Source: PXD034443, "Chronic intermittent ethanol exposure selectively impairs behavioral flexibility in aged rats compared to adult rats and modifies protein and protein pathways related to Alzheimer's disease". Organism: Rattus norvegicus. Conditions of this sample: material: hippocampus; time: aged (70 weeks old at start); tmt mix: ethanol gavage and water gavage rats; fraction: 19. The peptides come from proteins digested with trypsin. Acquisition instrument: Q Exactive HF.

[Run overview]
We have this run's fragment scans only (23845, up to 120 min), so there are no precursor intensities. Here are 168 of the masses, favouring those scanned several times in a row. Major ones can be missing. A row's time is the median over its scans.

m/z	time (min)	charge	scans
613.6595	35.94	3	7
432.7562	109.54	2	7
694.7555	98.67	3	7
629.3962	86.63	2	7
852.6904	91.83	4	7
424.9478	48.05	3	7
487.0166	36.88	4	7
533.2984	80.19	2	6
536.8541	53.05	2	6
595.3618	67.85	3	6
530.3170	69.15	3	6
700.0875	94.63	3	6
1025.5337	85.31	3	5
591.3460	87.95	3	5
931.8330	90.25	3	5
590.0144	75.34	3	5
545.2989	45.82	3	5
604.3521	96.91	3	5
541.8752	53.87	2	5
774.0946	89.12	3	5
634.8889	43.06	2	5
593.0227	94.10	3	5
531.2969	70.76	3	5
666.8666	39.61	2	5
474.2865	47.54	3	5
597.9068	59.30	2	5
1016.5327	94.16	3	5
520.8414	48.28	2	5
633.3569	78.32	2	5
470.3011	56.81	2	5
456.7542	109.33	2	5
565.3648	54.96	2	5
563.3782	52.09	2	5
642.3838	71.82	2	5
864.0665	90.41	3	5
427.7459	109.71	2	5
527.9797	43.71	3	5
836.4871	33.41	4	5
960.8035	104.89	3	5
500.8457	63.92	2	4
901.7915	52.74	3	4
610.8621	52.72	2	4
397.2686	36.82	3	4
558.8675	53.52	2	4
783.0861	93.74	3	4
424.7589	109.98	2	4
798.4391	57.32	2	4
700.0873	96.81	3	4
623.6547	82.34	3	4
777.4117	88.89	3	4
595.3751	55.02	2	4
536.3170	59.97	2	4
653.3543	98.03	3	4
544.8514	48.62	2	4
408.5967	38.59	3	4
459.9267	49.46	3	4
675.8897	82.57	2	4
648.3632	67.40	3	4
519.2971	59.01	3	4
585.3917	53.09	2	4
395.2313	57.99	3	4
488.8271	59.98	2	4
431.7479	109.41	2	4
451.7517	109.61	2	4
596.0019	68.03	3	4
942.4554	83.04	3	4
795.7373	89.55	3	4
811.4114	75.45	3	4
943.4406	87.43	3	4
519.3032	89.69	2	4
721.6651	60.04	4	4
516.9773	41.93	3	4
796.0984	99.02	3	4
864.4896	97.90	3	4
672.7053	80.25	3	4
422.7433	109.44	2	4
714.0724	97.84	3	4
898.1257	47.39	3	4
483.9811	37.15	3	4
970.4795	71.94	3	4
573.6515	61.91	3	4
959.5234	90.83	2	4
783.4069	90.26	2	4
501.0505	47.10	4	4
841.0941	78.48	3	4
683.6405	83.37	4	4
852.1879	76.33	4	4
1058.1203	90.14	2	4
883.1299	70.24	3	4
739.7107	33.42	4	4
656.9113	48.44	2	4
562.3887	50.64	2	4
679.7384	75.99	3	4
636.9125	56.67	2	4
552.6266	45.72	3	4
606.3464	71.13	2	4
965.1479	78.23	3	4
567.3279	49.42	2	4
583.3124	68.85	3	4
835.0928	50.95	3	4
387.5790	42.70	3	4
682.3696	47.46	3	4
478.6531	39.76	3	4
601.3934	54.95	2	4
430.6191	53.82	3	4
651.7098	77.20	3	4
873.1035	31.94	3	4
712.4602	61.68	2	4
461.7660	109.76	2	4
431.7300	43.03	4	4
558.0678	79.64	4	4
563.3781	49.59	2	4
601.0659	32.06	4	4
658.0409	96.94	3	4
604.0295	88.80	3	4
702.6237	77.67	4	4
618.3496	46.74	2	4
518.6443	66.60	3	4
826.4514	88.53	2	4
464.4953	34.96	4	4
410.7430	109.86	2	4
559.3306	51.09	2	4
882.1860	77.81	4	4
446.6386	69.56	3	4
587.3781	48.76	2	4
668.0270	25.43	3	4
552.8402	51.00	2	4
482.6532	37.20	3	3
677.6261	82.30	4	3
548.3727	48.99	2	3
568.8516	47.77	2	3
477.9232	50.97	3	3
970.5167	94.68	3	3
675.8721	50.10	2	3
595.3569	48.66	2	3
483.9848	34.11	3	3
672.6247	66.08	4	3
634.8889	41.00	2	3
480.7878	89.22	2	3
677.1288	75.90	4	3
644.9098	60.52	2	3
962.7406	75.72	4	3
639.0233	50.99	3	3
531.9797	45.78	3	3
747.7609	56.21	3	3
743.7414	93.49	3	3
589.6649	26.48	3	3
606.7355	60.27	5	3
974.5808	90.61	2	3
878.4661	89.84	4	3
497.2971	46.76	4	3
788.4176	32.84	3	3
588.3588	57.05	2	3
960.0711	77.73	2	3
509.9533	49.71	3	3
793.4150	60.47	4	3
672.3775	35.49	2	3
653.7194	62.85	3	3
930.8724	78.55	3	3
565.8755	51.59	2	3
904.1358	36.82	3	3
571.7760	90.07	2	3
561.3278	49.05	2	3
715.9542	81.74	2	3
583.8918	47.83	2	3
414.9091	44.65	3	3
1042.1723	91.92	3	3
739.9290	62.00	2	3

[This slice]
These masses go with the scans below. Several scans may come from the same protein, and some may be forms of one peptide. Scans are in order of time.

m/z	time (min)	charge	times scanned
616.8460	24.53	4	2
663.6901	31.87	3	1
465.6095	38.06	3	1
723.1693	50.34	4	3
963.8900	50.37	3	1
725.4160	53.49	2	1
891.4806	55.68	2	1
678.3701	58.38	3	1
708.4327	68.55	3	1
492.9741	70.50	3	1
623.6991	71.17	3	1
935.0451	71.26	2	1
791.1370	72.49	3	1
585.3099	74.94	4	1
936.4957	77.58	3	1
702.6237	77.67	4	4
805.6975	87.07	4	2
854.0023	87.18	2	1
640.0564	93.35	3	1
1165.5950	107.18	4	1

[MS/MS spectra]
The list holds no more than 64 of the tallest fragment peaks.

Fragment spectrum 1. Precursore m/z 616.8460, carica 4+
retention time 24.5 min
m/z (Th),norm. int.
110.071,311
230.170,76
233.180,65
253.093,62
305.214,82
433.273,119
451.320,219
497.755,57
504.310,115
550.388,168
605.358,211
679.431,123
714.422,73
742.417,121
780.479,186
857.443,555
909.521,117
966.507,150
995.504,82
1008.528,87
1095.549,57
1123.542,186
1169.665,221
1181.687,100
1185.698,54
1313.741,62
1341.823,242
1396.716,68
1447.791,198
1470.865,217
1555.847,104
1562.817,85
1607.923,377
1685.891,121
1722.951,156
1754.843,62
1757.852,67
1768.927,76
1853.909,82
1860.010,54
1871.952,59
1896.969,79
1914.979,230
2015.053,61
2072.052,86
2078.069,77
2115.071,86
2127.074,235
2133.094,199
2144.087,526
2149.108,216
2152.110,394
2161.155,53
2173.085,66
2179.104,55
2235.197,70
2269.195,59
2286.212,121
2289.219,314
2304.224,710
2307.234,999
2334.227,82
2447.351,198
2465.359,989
Candidate peptides:
1. [TMTpro]-QATHDHEK[TMTpro]ETEVK[TMTpro] [0.99]
Peaks accounted for:
mz,ion
451.32,y1
550.39,y2
679.43,y3
780.48,y4
909.52,y5
1341.82,y6
1470.87,y7
1607.92,y8
1722.95,y9
1860.01,y10
433.27,b1
504.31,b2
605.36,b3
742.42,b4
857.44,b5
497.76,b6^2
1123.54,b7
1555.85,b8
1914.98,b11
2015.05,y12-NH3
1896.97,b11-H2O
714.42,a4
1095.55,a7
110.07,imm(H)
305.21,whole tag

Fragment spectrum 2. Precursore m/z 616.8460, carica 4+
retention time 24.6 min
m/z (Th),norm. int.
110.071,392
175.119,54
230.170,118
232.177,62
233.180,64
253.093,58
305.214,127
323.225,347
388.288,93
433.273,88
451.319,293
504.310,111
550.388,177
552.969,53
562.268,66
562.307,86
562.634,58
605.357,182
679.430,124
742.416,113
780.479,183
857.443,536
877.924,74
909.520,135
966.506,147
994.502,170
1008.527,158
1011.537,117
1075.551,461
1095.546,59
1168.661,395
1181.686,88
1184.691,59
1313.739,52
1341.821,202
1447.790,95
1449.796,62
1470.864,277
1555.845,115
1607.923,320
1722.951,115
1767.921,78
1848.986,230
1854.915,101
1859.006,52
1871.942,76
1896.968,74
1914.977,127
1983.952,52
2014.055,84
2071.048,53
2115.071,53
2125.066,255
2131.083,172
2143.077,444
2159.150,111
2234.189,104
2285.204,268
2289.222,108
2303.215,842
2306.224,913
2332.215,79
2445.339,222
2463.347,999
Same precursor as scan 1 and at about the same time. Recurring here: that scan's y2, y3, y4, y5, y6, y7, y8 and y9.
Candidate peptides:
1. [TMTpro]-QATHDHEK[TMTpro]ETEVK[TMTpro] [0.99]
Peaks accounted for:
mz,ion
451.32,y1
550.39,y2
679.43,y3
780.48,y4
909.52,y5
1341.82,y6
1470.86,y7
1607.92,y8
1722.95,y9
433.27,b1
504.31,b2
605.36,b3
742.42,b4
857.44,b5
994.50,b6
1555.85,b8
562.31,b9^3
1914.98,b11
2014.06,b12
1767.92,b10-H2O
1896.97,b11-H2O
966.51,a6
110.07,imm(H)
305.21,whole tag

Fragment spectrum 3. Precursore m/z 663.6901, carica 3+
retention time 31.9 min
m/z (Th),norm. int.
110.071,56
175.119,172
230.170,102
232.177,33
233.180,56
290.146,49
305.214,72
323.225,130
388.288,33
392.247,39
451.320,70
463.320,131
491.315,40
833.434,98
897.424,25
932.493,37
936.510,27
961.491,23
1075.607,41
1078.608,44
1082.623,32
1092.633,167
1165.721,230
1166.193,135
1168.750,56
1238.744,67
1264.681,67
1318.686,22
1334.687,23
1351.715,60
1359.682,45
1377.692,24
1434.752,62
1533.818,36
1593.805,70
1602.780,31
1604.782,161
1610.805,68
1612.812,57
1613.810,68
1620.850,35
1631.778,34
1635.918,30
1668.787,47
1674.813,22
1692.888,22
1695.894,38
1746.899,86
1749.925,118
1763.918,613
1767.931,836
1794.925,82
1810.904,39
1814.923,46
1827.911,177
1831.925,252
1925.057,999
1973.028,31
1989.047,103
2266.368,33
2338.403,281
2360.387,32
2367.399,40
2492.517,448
Candidate peptides:
1. [TMTpro]-SVM[Oxidation]SGDQLK[TMTpro]EDR [0.90]
Peaks accounted for:
mz,ion
175.12,y1
290.15,y2
1092.63,y6
1264.68,y8
1351.72,y9
392.25,b1
491.32,b2
897.42,b6
1075.61,y6-NH3
1334.69,y9-NH3
1434.75,y10-CH4SO
1533.82,y11-CH4SO
833.43,b6-CH4SO
961.49,b7-CH4SO
1635.92,b10-CH4SO
463.32,a2
1989.05,precursor
305.21,whole tag

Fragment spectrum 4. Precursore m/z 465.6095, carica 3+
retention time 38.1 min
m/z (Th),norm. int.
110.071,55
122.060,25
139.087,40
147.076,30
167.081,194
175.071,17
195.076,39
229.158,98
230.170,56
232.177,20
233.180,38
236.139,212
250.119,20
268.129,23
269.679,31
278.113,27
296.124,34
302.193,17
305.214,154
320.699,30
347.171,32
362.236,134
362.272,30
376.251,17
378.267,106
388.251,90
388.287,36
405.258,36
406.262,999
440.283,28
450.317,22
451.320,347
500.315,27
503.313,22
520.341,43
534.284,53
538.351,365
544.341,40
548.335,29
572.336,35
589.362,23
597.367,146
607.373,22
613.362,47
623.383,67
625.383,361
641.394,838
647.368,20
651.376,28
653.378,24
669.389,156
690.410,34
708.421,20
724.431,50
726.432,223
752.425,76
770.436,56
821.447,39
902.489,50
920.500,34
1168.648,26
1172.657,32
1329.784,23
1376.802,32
Candidate peptides:
1. [TMTpro]-TPS[Dehydrated]PTSSK[TMTpro] [0.75]
2. [TMTpro]-TPSPT[Dehydrated]SSK[TMTpro] [0.10]
Peaks accounted for (first sequence):
mz,ion
451.32,y1
538.35,y2
269.68,y2^2
625.38,y3
726.43,y4
406.26,b1
503.31,b2
572.34,b3
669.39,b4
770.44,b5
520.34,y2-H2O
607.37,y3-H2O
708.42,y4-H2O
651.38,b4-H2O
752.43,b5-H2O
378.27,a1
544.34,a3
641.39,a4
139.09,int(PS[Dehydrated]-CO)
147.08,int(SS-CO)
167.08,int(PS[Dehydrated])
175.07,int(SS)
250.12,int(S[Dehydrated]PT-H2O)
268.13,int(S[Dehydrated]PT)
305.21,whole tag

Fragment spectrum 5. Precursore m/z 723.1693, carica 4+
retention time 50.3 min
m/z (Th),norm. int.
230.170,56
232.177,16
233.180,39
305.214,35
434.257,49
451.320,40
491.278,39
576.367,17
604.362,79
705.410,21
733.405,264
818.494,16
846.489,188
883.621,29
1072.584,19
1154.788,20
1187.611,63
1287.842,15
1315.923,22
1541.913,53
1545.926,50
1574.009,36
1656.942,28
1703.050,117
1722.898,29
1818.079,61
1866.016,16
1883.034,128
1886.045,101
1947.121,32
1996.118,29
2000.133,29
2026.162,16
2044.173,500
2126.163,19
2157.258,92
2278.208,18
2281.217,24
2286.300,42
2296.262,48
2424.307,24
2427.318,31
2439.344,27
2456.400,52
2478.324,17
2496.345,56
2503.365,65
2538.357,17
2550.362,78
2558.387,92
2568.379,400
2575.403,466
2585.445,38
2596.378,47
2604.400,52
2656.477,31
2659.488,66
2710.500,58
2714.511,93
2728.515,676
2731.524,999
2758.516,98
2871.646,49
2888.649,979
Candidate peptides:
1. [TMTpro]-EGLELPEDEEEK[TMTpro]K[TMTpro]K[TMTpro] [0.99]
Peaks accounted for:
mz,ion
451.32,y1
883.62,y2
1315.92,y3
1574.01,y5
1703.05,y6
1818.08,y7
1947.12,y8
2044.17,y9
2157.26,y10
2286.30,y11
2456.40,y13
434.26,b1
491.28,b2
604.36,b3
733.41,b4
846.49,b5
1072.58,b7
1187.61,b8
2439.34,b13
2026.16,y9-H2O
576.37,a3
705.41,a4
818.49,a5
305.21,whole tag

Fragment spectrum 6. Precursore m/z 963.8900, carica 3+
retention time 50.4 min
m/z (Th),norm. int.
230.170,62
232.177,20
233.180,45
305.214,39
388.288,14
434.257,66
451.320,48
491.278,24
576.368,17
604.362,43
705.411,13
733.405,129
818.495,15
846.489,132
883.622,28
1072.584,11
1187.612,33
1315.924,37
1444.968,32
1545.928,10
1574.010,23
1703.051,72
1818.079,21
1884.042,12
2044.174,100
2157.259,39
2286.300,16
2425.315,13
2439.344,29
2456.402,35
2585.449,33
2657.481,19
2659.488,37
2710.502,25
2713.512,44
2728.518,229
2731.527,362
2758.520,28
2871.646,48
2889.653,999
The same neutral mass as scan 5, in a different charge state and at about the same time. Shared peaks include that scan's y3, y5, y6, y7, y9, y10, y11 and y13.
Candidate peptides:
1. [TMTpro]-EGLELPEDEEEK[TMTpro]K[TMTpro]K[TMTpro] [0.99]
Peaks accounted for:
mz,ion
451.32,y1
883.62,y2
1315.92,y3
1444.97,y4
1574.01,y5
1703.05,y6
1818.08,y7
2044.17,y9
2157.26,y10
2286.30,y11
2456.40,y13
434.26,b1
491.28,b2
604.36,b3
733.41,b4
846.49,b5
1072.58,b7
1187.61,b8
2439.34,b13
576.37,a3
705.41,a4
818.50,a5
2889.65,precursor
305.21,whole tag

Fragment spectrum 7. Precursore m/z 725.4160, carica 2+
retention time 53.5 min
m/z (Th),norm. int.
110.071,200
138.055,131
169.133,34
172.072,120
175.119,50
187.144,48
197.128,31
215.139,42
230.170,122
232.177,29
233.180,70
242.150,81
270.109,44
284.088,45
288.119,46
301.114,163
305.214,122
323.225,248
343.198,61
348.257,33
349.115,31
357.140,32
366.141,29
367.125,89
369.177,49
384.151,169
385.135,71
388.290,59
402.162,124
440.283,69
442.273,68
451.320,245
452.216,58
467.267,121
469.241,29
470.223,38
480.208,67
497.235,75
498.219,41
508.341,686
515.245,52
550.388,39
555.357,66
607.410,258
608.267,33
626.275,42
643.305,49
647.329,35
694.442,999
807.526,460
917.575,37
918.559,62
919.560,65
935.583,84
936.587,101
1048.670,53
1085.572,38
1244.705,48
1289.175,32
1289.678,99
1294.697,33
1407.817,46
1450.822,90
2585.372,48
Candidate peptides:
1. NGETLQISVGK[TMTpro] [0.99]
Peaks accounted for:
mz,ion
451.32,y1
508.34,y2
607.41,y3
694.44,y4
807.53,y5
935.58,y6
1048.67,y7
172.07,b2
301.11,b3
402.16,b4
515.25,b5
643.31,b6
917.58,y6-H2O
918.56,y6-NH3
284.09,b3-NH3
384.15,b4-H2O
385.14,b4-NH3
497.24,b5-H2O
498.22,b5-NH3
626.28,b6-NH3
187.14,int(TL-CO)
197.13,int(TL-H2O)
215.14,int(TL)
242.15,int(LQ)
270.11,int(GET-H2O)
288.12,int(GET)
343.20,int(TLQ)
305.21,whole tag
919.56,y6-NH3 iso1

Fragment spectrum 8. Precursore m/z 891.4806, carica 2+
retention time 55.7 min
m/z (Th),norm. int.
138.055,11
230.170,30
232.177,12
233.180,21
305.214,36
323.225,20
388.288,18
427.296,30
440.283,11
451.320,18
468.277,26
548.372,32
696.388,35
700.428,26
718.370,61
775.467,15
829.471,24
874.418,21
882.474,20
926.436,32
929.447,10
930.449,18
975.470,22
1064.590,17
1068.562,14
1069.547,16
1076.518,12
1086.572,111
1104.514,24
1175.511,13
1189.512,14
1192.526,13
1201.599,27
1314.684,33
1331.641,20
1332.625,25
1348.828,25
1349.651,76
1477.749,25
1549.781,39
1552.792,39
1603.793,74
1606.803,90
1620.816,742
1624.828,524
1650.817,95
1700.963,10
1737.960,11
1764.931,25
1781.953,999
Candidate peptides:
1. [TMTpro]-YIDQEELNK[TMTpro] with a sodium ion in place of a proton (+21.982 Da); the site is not settled [0.40]
Peaks accounted for:
mz,ion
451.32,y1
1086.57,y6
1201.60,y7
1314.68,y8
468.28,b1
696.39,b3
975.47,b5
1104.51,b6
1331.64,b8
1068.56,y6-H2O
1069.55,y6-NH3
440.28,a1
1076.52,a6
882.47,precursor-H2O^2
1781.95,precursor
305.21,whole tag

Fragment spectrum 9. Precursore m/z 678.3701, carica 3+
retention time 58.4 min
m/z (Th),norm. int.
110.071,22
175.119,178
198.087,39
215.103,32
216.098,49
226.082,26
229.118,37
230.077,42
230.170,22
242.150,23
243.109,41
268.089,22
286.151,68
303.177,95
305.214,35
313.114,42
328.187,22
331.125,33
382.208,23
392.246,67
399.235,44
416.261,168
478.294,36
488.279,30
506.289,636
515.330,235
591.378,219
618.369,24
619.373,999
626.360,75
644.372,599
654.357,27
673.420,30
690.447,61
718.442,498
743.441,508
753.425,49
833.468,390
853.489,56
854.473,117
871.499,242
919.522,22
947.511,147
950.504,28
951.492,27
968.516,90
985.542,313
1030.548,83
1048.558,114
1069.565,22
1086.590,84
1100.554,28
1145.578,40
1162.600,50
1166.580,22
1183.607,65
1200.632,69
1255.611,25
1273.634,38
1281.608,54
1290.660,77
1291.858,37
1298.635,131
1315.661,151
Candidate peptides:
1. [TMTpro]-SNLVDNTNQVEVLQR [0.99]
Peaks accounted for:
mz,ion
175.12,y1
303.18,y2
416.26,y3
515.33,y4
644.37,y5
743.44,y6
871.50,y7
985.54,y8
1086.59,y9
1200.63,y10
1315.66,y11
392.25,b1
506.29,b2
619.37,b3
718.44,b4
833.47,b5
947.51,b6
1048.56,b7
1162.60,b8
1290.66,b9
286.15,y2-NH3
399.24,y3-NH3
626.36,y5-H2O
853.49,y7-H2O
854.47,y7-NH3
968.52,y8-NH3
1069.57,y9-NH3
1183.61,y10-NH3
1298.64,y11-NH3
488.28,b2-H2O
1030.55,b7-H2O
1145.58,b8-NH3
1273.63,b9-NH3
478.29,a2
591.38,a3
690.45,a4
919.52,a6
198.09,int(NT-H2O)
215.10,int(VD)
216.10,int(NT)
229.12,int(VE)
230.08,int(DN)
242.15,int(LQ)
243.11,int(NQ)
313.11,int(DNT-H2O)
328.19,int(LVD)
331.13,int(DNT)
305.21,whole tag

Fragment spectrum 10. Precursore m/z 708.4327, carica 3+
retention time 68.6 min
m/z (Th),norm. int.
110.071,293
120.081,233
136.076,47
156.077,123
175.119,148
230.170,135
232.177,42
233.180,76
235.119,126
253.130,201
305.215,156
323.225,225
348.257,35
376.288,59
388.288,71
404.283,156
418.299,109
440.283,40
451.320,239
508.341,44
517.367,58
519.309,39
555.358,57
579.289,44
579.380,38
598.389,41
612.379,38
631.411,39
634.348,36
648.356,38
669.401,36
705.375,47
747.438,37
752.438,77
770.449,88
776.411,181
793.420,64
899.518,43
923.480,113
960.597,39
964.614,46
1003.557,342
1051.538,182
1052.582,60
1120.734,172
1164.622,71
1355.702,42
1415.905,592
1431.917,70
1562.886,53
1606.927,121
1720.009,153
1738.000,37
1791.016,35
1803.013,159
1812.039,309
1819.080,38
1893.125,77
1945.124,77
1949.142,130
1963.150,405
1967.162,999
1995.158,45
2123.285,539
Candidate peptides:
1. [TMTpro]-VINGK[TMTpro]PITIFQER [0.99]
Peaks accounted for:
mz,ion
175.12,y1
579.29,y4
793.42,y6
1003.56,y8
1606.93,y11
1720.01,y12
404.28,b1
517.37,b2
631.41,b3
1120.73,b5
1431.92,b8
376.29,a1
2123.29,precursor
120.08,imm(F)
305.22,whole tag

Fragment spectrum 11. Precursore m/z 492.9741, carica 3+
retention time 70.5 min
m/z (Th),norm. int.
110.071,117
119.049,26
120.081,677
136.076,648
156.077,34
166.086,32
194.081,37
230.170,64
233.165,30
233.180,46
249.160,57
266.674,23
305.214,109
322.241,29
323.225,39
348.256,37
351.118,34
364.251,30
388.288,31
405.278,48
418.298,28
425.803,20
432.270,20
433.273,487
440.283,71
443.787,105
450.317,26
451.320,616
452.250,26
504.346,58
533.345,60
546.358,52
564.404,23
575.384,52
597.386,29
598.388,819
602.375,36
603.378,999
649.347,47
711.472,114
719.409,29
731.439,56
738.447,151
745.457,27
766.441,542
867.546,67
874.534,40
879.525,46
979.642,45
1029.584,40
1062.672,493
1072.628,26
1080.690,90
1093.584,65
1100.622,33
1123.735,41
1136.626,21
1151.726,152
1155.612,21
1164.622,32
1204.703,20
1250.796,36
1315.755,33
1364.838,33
Candidate peptides:
1. [TMTpro]-QVAYIFK[TMTpro] [0.98]
Peaks accounted for:
mz,ion
451.32,y1
598.39,y2
711.47,y3
874.53,y4
433.27,b1
603.38,b3
766.44,b4
879.53,b5
405.28,a1
504.35,a2
575.38,a3
738.45,a4
120.08,imm(F)
136.08,imm(Y)
305.21,whole tag

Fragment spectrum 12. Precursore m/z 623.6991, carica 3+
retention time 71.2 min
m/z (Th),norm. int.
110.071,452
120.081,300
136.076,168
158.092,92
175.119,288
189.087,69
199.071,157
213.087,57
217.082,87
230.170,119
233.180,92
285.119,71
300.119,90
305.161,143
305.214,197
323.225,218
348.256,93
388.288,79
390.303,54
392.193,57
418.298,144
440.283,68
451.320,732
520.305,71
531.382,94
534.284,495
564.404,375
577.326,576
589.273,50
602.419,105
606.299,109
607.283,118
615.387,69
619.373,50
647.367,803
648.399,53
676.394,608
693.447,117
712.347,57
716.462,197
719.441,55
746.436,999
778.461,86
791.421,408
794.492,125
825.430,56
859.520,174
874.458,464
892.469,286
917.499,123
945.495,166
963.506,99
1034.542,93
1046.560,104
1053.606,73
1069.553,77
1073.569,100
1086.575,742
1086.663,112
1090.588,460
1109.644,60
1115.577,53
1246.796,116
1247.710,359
Candidate peptides:
1. [TMTpro]-NDLVISETELK[TMTpro] [0.99]
Peaks accounted for:
mz,ion
451.32,y1
564.40,y2
693.45,y3
794.49,y4
534.28,b2
647.37,b3
746.44,b4
859.52,b5
619.37,a3
305.21,whole tag

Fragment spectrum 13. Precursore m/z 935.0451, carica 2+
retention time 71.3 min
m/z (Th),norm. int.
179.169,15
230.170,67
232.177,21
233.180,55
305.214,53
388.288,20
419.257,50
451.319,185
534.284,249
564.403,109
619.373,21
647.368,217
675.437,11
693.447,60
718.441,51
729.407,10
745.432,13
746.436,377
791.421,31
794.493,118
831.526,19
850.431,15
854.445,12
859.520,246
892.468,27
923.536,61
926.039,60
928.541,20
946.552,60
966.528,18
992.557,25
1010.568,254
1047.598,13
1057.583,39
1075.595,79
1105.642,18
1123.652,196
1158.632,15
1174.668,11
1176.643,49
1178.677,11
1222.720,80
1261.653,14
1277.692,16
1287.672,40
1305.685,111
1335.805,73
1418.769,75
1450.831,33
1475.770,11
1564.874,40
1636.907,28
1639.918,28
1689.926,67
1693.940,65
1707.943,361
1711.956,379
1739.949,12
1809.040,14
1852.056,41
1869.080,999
Same neutral mass as scan 12, at another charge and at about the same time. The peaks in common include scan 12's b2, b3, b4, b5, y1, y2, y3 and y4.
Candidate peptides:
1. [TMTpro]-NDLVISETELK[TMTpro] [0.99]
Peaks accounted for:
mz,ion
451.32,y1
564.40,y2
693.45,y3
794.49,y4
923.54,y5
1010.57,y6
1123.65,y7
1222.72,y8
1335.81,y9
1450.83,y10
419.26,b1
534.28,b2
647.37,b3
746.44,b4
859.52,b5
946.55,b6
1075.60,b7
1176.64,b8
1305.69,b9
1418.77,b10
675.44,y3-H2O
992.56,y6-H2O
1105.64,y7-H2O
729.41,b4-NH3
928.54,b6-H2O
1057.58,b7-H2O
1158.63,b8-H2O
1287.67,b9-H2O
619.37,a3
718.44,a4
831.53,a5
1047.60,a7
1277.69,a9
926.04,precursor-H2O^2
1869.08,precursor
305.21,whole tag

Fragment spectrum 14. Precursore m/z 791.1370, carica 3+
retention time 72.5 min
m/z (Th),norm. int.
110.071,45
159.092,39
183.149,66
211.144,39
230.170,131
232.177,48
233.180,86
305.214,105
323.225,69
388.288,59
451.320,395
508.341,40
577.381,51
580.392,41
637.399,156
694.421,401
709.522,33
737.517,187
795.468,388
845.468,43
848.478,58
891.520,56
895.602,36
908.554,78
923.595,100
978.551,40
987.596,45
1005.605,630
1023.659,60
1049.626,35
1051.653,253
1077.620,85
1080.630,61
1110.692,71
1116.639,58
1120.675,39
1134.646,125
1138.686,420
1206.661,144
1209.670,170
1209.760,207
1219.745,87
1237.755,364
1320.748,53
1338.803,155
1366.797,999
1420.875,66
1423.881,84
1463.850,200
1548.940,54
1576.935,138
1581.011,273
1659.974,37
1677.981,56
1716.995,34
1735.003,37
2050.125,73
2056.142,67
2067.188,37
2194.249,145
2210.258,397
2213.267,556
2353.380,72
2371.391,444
Candidate peptides:
1. [TMTpro]-K[TMTpro]WQSVEPLTGWK[TMTpro] [0.99]
Peaks accounted for:
mz,ion
451.32,y1
637.40,y2
694.42,y3
795.47,y4
908.55,y5
1005.61,y6
1134.65,y7
1320.75,y9
737.52,b1
923.60,b2
1051.65,b3
1138.69,b4
1237.76,b5
1366.80,b6
1463.85,b7
1576.94,b8
1677.98,b9
1735.00,b10
891.52,y5-NH3
987.60,y6-H2O
1116.64,y7-H2O
1120.68,b4-H2O
1219.75,b5-H2O
1659.97,b9-H2O
1717.00,b10-H2O
709.52,a1
895.60,a2
1023.66,a3
1110.69,a4
1209.76,a5
1338.80,a6
1548.94,a8
2371.39,precursor
183.15,int(PL-CO)
211.14,int(PL)
159.09,imm(W)
305.21,whole tag

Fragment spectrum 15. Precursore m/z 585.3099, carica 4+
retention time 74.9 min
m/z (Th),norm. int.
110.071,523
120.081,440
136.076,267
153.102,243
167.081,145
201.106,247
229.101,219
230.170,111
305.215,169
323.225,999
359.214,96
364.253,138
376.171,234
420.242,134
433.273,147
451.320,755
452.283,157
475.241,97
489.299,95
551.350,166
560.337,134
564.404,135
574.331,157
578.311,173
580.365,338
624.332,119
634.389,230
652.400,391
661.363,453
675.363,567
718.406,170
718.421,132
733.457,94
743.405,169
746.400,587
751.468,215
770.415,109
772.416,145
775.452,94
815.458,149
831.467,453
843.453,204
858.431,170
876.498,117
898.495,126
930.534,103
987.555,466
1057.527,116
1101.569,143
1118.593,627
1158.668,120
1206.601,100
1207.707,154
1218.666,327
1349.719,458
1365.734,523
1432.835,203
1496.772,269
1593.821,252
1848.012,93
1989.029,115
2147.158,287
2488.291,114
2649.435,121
Candidate peptides:
1. [TMTpro]-PSADAPMFVMGVNHEK[TMTpro] [0.99]
Peaks accounted for:
mz,ion
451.32,y1
580.37,y2
359.21,y3^2
831.47,y4
930.53,y5
987.56,y6
1118.59,y7
489.30,b2
560.34,b3
675.36,b4
746.40,b5
843.45,b6
1101.57,y7-NH3
718.41,a5
815.46,a6
376.17,int(PMF)
475.24,int(PMFV)
110.07,imm(H)
120.08,imm(F)
305.22,whole tag

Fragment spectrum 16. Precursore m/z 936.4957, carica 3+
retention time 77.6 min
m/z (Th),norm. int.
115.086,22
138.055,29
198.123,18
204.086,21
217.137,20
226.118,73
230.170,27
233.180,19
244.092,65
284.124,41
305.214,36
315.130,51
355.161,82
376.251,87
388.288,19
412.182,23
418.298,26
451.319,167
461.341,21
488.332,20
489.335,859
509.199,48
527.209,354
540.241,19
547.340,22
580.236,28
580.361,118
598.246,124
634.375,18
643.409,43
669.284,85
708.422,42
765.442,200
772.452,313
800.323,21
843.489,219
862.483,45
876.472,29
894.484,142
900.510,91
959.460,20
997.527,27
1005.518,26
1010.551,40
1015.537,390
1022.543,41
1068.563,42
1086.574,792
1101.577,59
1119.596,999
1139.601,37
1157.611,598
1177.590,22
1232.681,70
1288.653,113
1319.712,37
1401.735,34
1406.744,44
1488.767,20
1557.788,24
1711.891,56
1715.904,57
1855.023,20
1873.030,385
Candidate peptides:
1. [TMTpro]-AIPGEAGDAAMLSSLPQEGQEK[TMTpro] [0.99]
Peaks accounted for:
mz,ion
451.32,y1
580.36,y2
708.42,y3
765.44,y4
894.48,y5
1022.54,y6
1119.60,y7
1232.68,y8
1319.71,y9
1406.74,y10
376.25,b1
489.34,b2
643.41,b4
772.45,b5
843.49,b6
900.51,b7
1015.54,b8
1086.57,b9
1157.61,b10
1288.65,b11
1401.74,b12
1488.77,b13
876.47,y5-H2O
1005.52,y6-NH3
1101.58,y7-H2O
997.53,b8-H2O
1068.56,b9-H2O
1139.60,b10-H2O
1557.79,b14-H2O
461.34,a2
198.12,int(PQ-CO)
226.12,int(PQ)
244.09,int(AGD)
284.12,int(PGE)
315.13,int(QEG)
355.16,int(PQE)
412.18,int(PQEG)
527.21,int(PGEAGD)
540.24,int(PQEGQ)
669.28,int(PQEGQE)
305.21,whole tag

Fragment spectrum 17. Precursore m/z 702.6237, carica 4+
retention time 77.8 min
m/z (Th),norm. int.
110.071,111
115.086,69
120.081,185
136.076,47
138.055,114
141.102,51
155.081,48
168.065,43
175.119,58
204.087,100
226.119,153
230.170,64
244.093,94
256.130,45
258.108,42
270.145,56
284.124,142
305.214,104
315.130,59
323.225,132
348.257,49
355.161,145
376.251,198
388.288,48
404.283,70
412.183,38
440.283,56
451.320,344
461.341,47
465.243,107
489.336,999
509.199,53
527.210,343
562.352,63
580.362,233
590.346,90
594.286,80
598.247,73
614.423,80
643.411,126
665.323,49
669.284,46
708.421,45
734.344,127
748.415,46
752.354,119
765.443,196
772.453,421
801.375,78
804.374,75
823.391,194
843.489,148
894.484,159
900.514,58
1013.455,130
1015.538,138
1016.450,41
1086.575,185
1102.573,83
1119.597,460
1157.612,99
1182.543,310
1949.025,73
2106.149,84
The same neutral mass as scan 16, in a different charge state and at about the same time. Shared peaks include scan 16's b9, b10, y1, y2, y3, y4, y5 and y7.
Candidate peptides:
1. [TMTpro]-AIPGEAGDAAMLSSLPQEGQEK[TMTpro] [0.99]
Peaks accounted for:
mz,ion
451.32,y1
580.36,y2
708.42,y3
765.44,y4
894.48,y5
1119.60,y7
376.25,b1
489.34,b2
643.41,b4
772.45,b5
843.49,b6
900.51,b7
1015.54,b8
1086.58,b9
1157.61,b10
562.35,y2-H2O
748.42,y4-NH3
1102.57,y7-NH3
348.26,a1
461.34,a2
155.08,int(PG)
226.12,int(PQ)
244.09,int(AGD)
258.11,int(QE)
284.12,int(PGE)
315.13,int(QEG)
355.16,int(PQE)
412.18,int(PQEG)
527.21,int(PGEAGD)
669.28,int(PQEGQE)
305.21,whole tag

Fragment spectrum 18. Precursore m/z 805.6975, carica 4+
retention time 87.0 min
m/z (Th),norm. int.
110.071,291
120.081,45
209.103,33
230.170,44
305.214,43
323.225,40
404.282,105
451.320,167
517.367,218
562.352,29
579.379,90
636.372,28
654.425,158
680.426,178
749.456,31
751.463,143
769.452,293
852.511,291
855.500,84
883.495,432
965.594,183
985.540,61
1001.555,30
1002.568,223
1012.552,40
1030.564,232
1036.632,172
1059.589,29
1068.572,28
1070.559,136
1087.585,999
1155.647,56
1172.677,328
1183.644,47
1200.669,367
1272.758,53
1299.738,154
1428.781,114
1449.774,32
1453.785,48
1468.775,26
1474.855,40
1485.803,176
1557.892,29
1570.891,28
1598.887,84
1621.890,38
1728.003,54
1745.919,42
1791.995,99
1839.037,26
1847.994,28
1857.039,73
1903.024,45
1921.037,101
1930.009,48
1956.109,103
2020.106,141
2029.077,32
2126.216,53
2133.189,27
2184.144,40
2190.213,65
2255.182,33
Candidate peptides:
1. [TMTpro]-VIHDNFGIVEGLM[Oxidation]TTVHAITATQK[TMTpro] [0.99]
Peaks accounted for:
mz,ion
451.32,y1
579.38,y2
680.43,y3
751.46,y4
852.51,y5
965.59,y6
1036.63,y7
1272.76,y9
1474.86,y11
1621.89,y12
1792.00,y14
1921.04,y15
2020.11,y16
2133.19,y17
2190.21,y18
404.28,b1
517.37,b2
654.43,b3
769.45,b4
883.50,b5
1030.56,b6
1087.59,b7
1200.67,b8
1299.74,b9
1428.78,b10
1485.80,b11
1598.89,b12
1745.92,b13
2184.14,b17
2255.18,b18
562.35,y2-NH3
1557.89,y12-CH4SO
1728.00,y14-CH4SO
1857.04,y15-CH4SO
1903.02,y15-H2O
1956.11,y16-CH4SO
1001.56,y16-H2O^2
2126.22,y18-CH4SO
1012.55,b6-H2O
1070.56,b7-NH3
1183.64,b8-NH3
1468.78,b11-NH3
1930.01,b15-H2O
2029.08,b16-H2O
855.50,a5
1002.57,a6
1059.59,a7
1172.68,a8
1570.89,a12
209.10,int(HA)
110.07,imm(H)
120.08,imm(F)
305.21,whole tag

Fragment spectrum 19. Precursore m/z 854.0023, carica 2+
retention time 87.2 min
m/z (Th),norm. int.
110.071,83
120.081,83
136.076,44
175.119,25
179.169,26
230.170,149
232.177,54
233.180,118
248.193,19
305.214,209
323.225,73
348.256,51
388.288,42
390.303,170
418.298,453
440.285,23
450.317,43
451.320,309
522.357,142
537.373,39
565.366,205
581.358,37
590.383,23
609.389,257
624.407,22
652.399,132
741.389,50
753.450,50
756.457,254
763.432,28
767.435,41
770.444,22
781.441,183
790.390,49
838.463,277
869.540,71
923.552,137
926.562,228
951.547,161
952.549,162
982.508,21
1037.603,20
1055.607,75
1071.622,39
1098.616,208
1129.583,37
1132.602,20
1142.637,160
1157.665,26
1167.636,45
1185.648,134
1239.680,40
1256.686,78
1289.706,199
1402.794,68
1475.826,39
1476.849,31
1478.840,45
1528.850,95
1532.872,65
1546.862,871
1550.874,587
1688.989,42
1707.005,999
Candidate peptides:
1. [TMTpro]-LFSEGLFSAK[TMTpro] [0.99]
Peaks accounted for:
mz,ion
451.32,y1
522.36,y2
609.39,y3
756.46,y4
869.54,y5
926.56,y6
1055.61,y7
1142.64,y8
1289.71,y9
418.30,b1
565.37,b2
652.40,b3
781.44,b4
838.46,b5
951.55,b6
1098.62,b7
1185.65,b8
1256.69,b9
1037.60,y7-H2O
763.43,b4-H2O
1167.64,b8-H2O
390.30,a1
537.37,a2
624.41,a3
753.45,a4
923.55,a6
1707.01,precursor
120.08,imm(F)
305.21,whole tag
952.55,b6 iso1

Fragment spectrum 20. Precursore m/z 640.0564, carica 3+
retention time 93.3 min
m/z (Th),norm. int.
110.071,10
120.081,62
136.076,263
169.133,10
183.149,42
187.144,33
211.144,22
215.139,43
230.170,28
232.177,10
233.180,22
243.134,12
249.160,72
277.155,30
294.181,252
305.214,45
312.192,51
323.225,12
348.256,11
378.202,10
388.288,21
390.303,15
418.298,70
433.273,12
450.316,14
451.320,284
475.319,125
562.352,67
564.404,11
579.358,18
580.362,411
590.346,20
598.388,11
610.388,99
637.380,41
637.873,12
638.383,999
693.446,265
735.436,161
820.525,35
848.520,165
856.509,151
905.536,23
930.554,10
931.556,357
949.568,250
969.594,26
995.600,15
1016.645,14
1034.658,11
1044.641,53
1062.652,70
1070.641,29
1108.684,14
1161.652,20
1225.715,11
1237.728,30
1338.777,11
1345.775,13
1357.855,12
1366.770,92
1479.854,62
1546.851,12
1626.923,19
Candidate peptides:
1. [TMTpro]-IGYPITLYLEK[TMTpro] [0.99]
Peaks accounted for:
mz,ion
451.32,y1
580.36,y2
693.45,y3
856.51,y4
969.59,y5
1070.64,y6
418.30,b1
475.32,b2
638.38,b3
735.44,b4
848.52,b5
949.57,b6
1062.65,b7
1225.72,b8
562.35,y2-H2O
931.56,b6-H2O
1044.64,b7-H2O
390.30,a1
610.39,a3
820.53,a5
1034.66,a7
183.15,int(PI-CO)
187.14,int(IT-CO)
211.14,int(PI)
215.14,int(IT)
243.13,int(LE)
249.16,int(LY-CO)
277.16,int(LY)
294.18,int(PIT-H2O)
312.19,int(PIT)
378.20,int(TLY)
136.08,imm(Y)
305.21,whole tag

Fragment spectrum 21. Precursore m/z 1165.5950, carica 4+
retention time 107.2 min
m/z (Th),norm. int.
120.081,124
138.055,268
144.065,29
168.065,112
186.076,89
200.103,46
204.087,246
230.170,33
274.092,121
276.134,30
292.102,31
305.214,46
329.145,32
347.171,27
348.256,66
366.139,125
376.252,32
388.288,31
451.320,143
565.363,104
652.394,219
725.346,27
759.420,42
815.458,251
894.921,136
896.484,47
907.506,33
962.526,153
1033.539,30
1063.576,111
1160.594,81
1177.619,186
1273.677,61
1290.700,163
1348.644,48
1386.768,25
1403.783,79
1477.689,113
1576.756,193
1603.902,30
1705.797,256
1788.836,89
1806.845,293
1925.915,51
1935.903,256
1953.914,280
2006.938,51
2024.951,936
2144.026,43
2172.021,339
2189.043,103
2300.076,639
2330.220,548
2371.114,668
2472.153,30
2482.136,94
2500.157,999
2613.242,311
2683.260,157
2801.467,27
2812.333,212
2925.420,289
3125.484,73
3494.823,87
Candidate peptides:
1. [TMTpro]-PEEVHHGEEEVETFAFQAEIAQLMSLIINTFYSNK[TMTpro] [0.98]
Peaks accounted for:
mz,ion
451.32,y1
565.36,y2
652.39,y3
815.46,y4
962.53,y5
1063.58,y6
1177.62,y7
1290.70,y8
1403.78,y9
1603.90,y11
759.42,b4
896.48,b5
1033.54,b6
1348.64,b9
1477.69,b10
1576.76,b11
1705.80,b12
1806.85,b13
1953.91,b14
2024.95,b15
2172.02,b16
2300.08,b17
2371.11,b18
2500.16,b19
2613.24,b20
2812.33,b22
2925.42,b23
1160.59,y7-NH3
1273.68,y8-NH3
1386.77,y9-NH3
1788.84,b13-H2O
894.92,b13-H2O^2
1935.90,b14-H2O
2006.94,b15-H2O
2482.14,b19-H2O
3125.48,b25-H2O
1925.92,a14
2144.03,a16
2472.15,a19
200.10,int(QA)
276.13,int(FQ)
329.15,int(QAE)
347.17,int(AFQ)
120.08,imm(F)
305.21,whole tag

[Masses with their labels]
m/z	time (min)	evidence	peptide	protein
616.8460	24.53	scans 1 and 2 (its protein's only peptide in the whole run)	[TMTpro]-QATHDHEK[TMTpro]ETEVK[TMTpro]	Hmg20a (rests on one peptide)
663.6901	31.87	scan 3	[TMTpro]-SVM[Oxidation]SGDQLK[TMTpro]EDR	Gapvd1
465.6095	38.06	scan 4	[TMTpro]-TPS[Dehydrated]PTSSK[TMTpro] (site uncertain)	Cap2
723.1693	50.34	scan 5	[TMTpro]-EGLELPEDEEEK[TMTpro]K[TMTpro]K[TMTpro]	Hsp90ab1 (or a close relative)
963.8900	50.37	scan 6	[TMTpro]-EGLELPEDEEEK[TMTpro]K[TMTpro]K[TMTpro]	Hsp90ab1 (or a close relative)
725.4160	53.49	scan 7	NGETLQISVGK[TMTpro]	Tmx4
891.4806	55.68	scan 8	[TMTpro]-YIDQEELNK[TMTpro] with a sodium ion in place of a proton (+21.982 Da) (unlocalised) (only a guess)	Hsp90ab1 (or a close relative), if the peptide is right
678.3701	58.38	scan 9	[TMTpro]-SNLVDNTNQVEVLQR	Ddx19b
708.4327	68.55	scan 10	[TMTpro]-VINGK[TMTpro]PITIFQER	Gapdh
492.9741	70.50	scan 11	[TMTpro]-QVAYIFK[TMTpro]	Cap2
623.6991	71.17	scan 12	[TMTpro]-NDLVISETELK[TMTpro]	Cap2
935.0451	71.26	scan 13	[TMTpro]-NDLVISETELK[TMTpro]	Cap2
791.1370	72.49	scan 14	[TMTpro]-K[TMTpro]WQSVEPLTGWK[TMTpro]	Tmx4
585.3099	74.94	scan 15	[TMTpro]-PSADAPMFVMGVNHEK[TMTpro]	Gapdh
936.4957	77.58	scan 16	[TMTpro]-AIPGEAGDAAMLSSLPQEGQEK[TMTpro]	Rmdn3
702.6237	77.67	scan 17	[TMTpro]-AIPGEAGDAAMLSSLPQEGQEK[TMTpro]	Rmdn3
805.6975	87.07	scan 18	[TMTpro]-VIHDNFGIVEGLM[Oxidation]TTVHAITATQK[TMTpro]	Gapdh
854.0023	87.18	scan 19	[TMTpro]-LFSEGLFSAK[TMTpro]	Gapvd1
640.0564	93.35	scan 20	[TMTpro]-IGYPITLYLEK[TMTpro]	Hsp90ab1
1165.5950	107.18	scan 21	[TMTpro]-PEEVHHGEEEVETFAFQAEIAQLMSLIINTFYSNK[TMTpro]	Hsp90ab1

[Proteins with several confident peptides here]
- Scans 3 and 19: 2 peptides of GTPase activating protein and VPS9 domains 1 (Gapvd1, A0A8I5Y674). These scans cover residues 184-193 and 423-434 of its 1457 residues.
- Scans 4, 11, 12 and 13: 3 peptides of Adenylyl cyclase-associated protein 2 (Cap2, P52481). These scans cover residues 307-314 and 341-358 of its 477 residues.
- Scans 5, 6, 20 and 21: 3 peptides of Heat shock protein HSP 90-beta (Hsp90ab1, P34058). These scans cover residues 2-36, 209-219 and 539-552 of its 724 residues. 1 of the peptides could also come from a close relative. Scan 8 may belong here too.
- Scans 7 and 14: 2 peptides of Thioredoxin-related transmembrane protein 4 (Tmx4, G3V912). These scans cover residues 78-88 and 137-148 of its 336 residues.
- Scans 10, 15 and 18: 3 peptides of Glyceraldehyde-3-phosphate dehydrogenase (Gapdh, P04797). These scans cover residues 66-78, 122-137 and 161-184 of its 333 residues.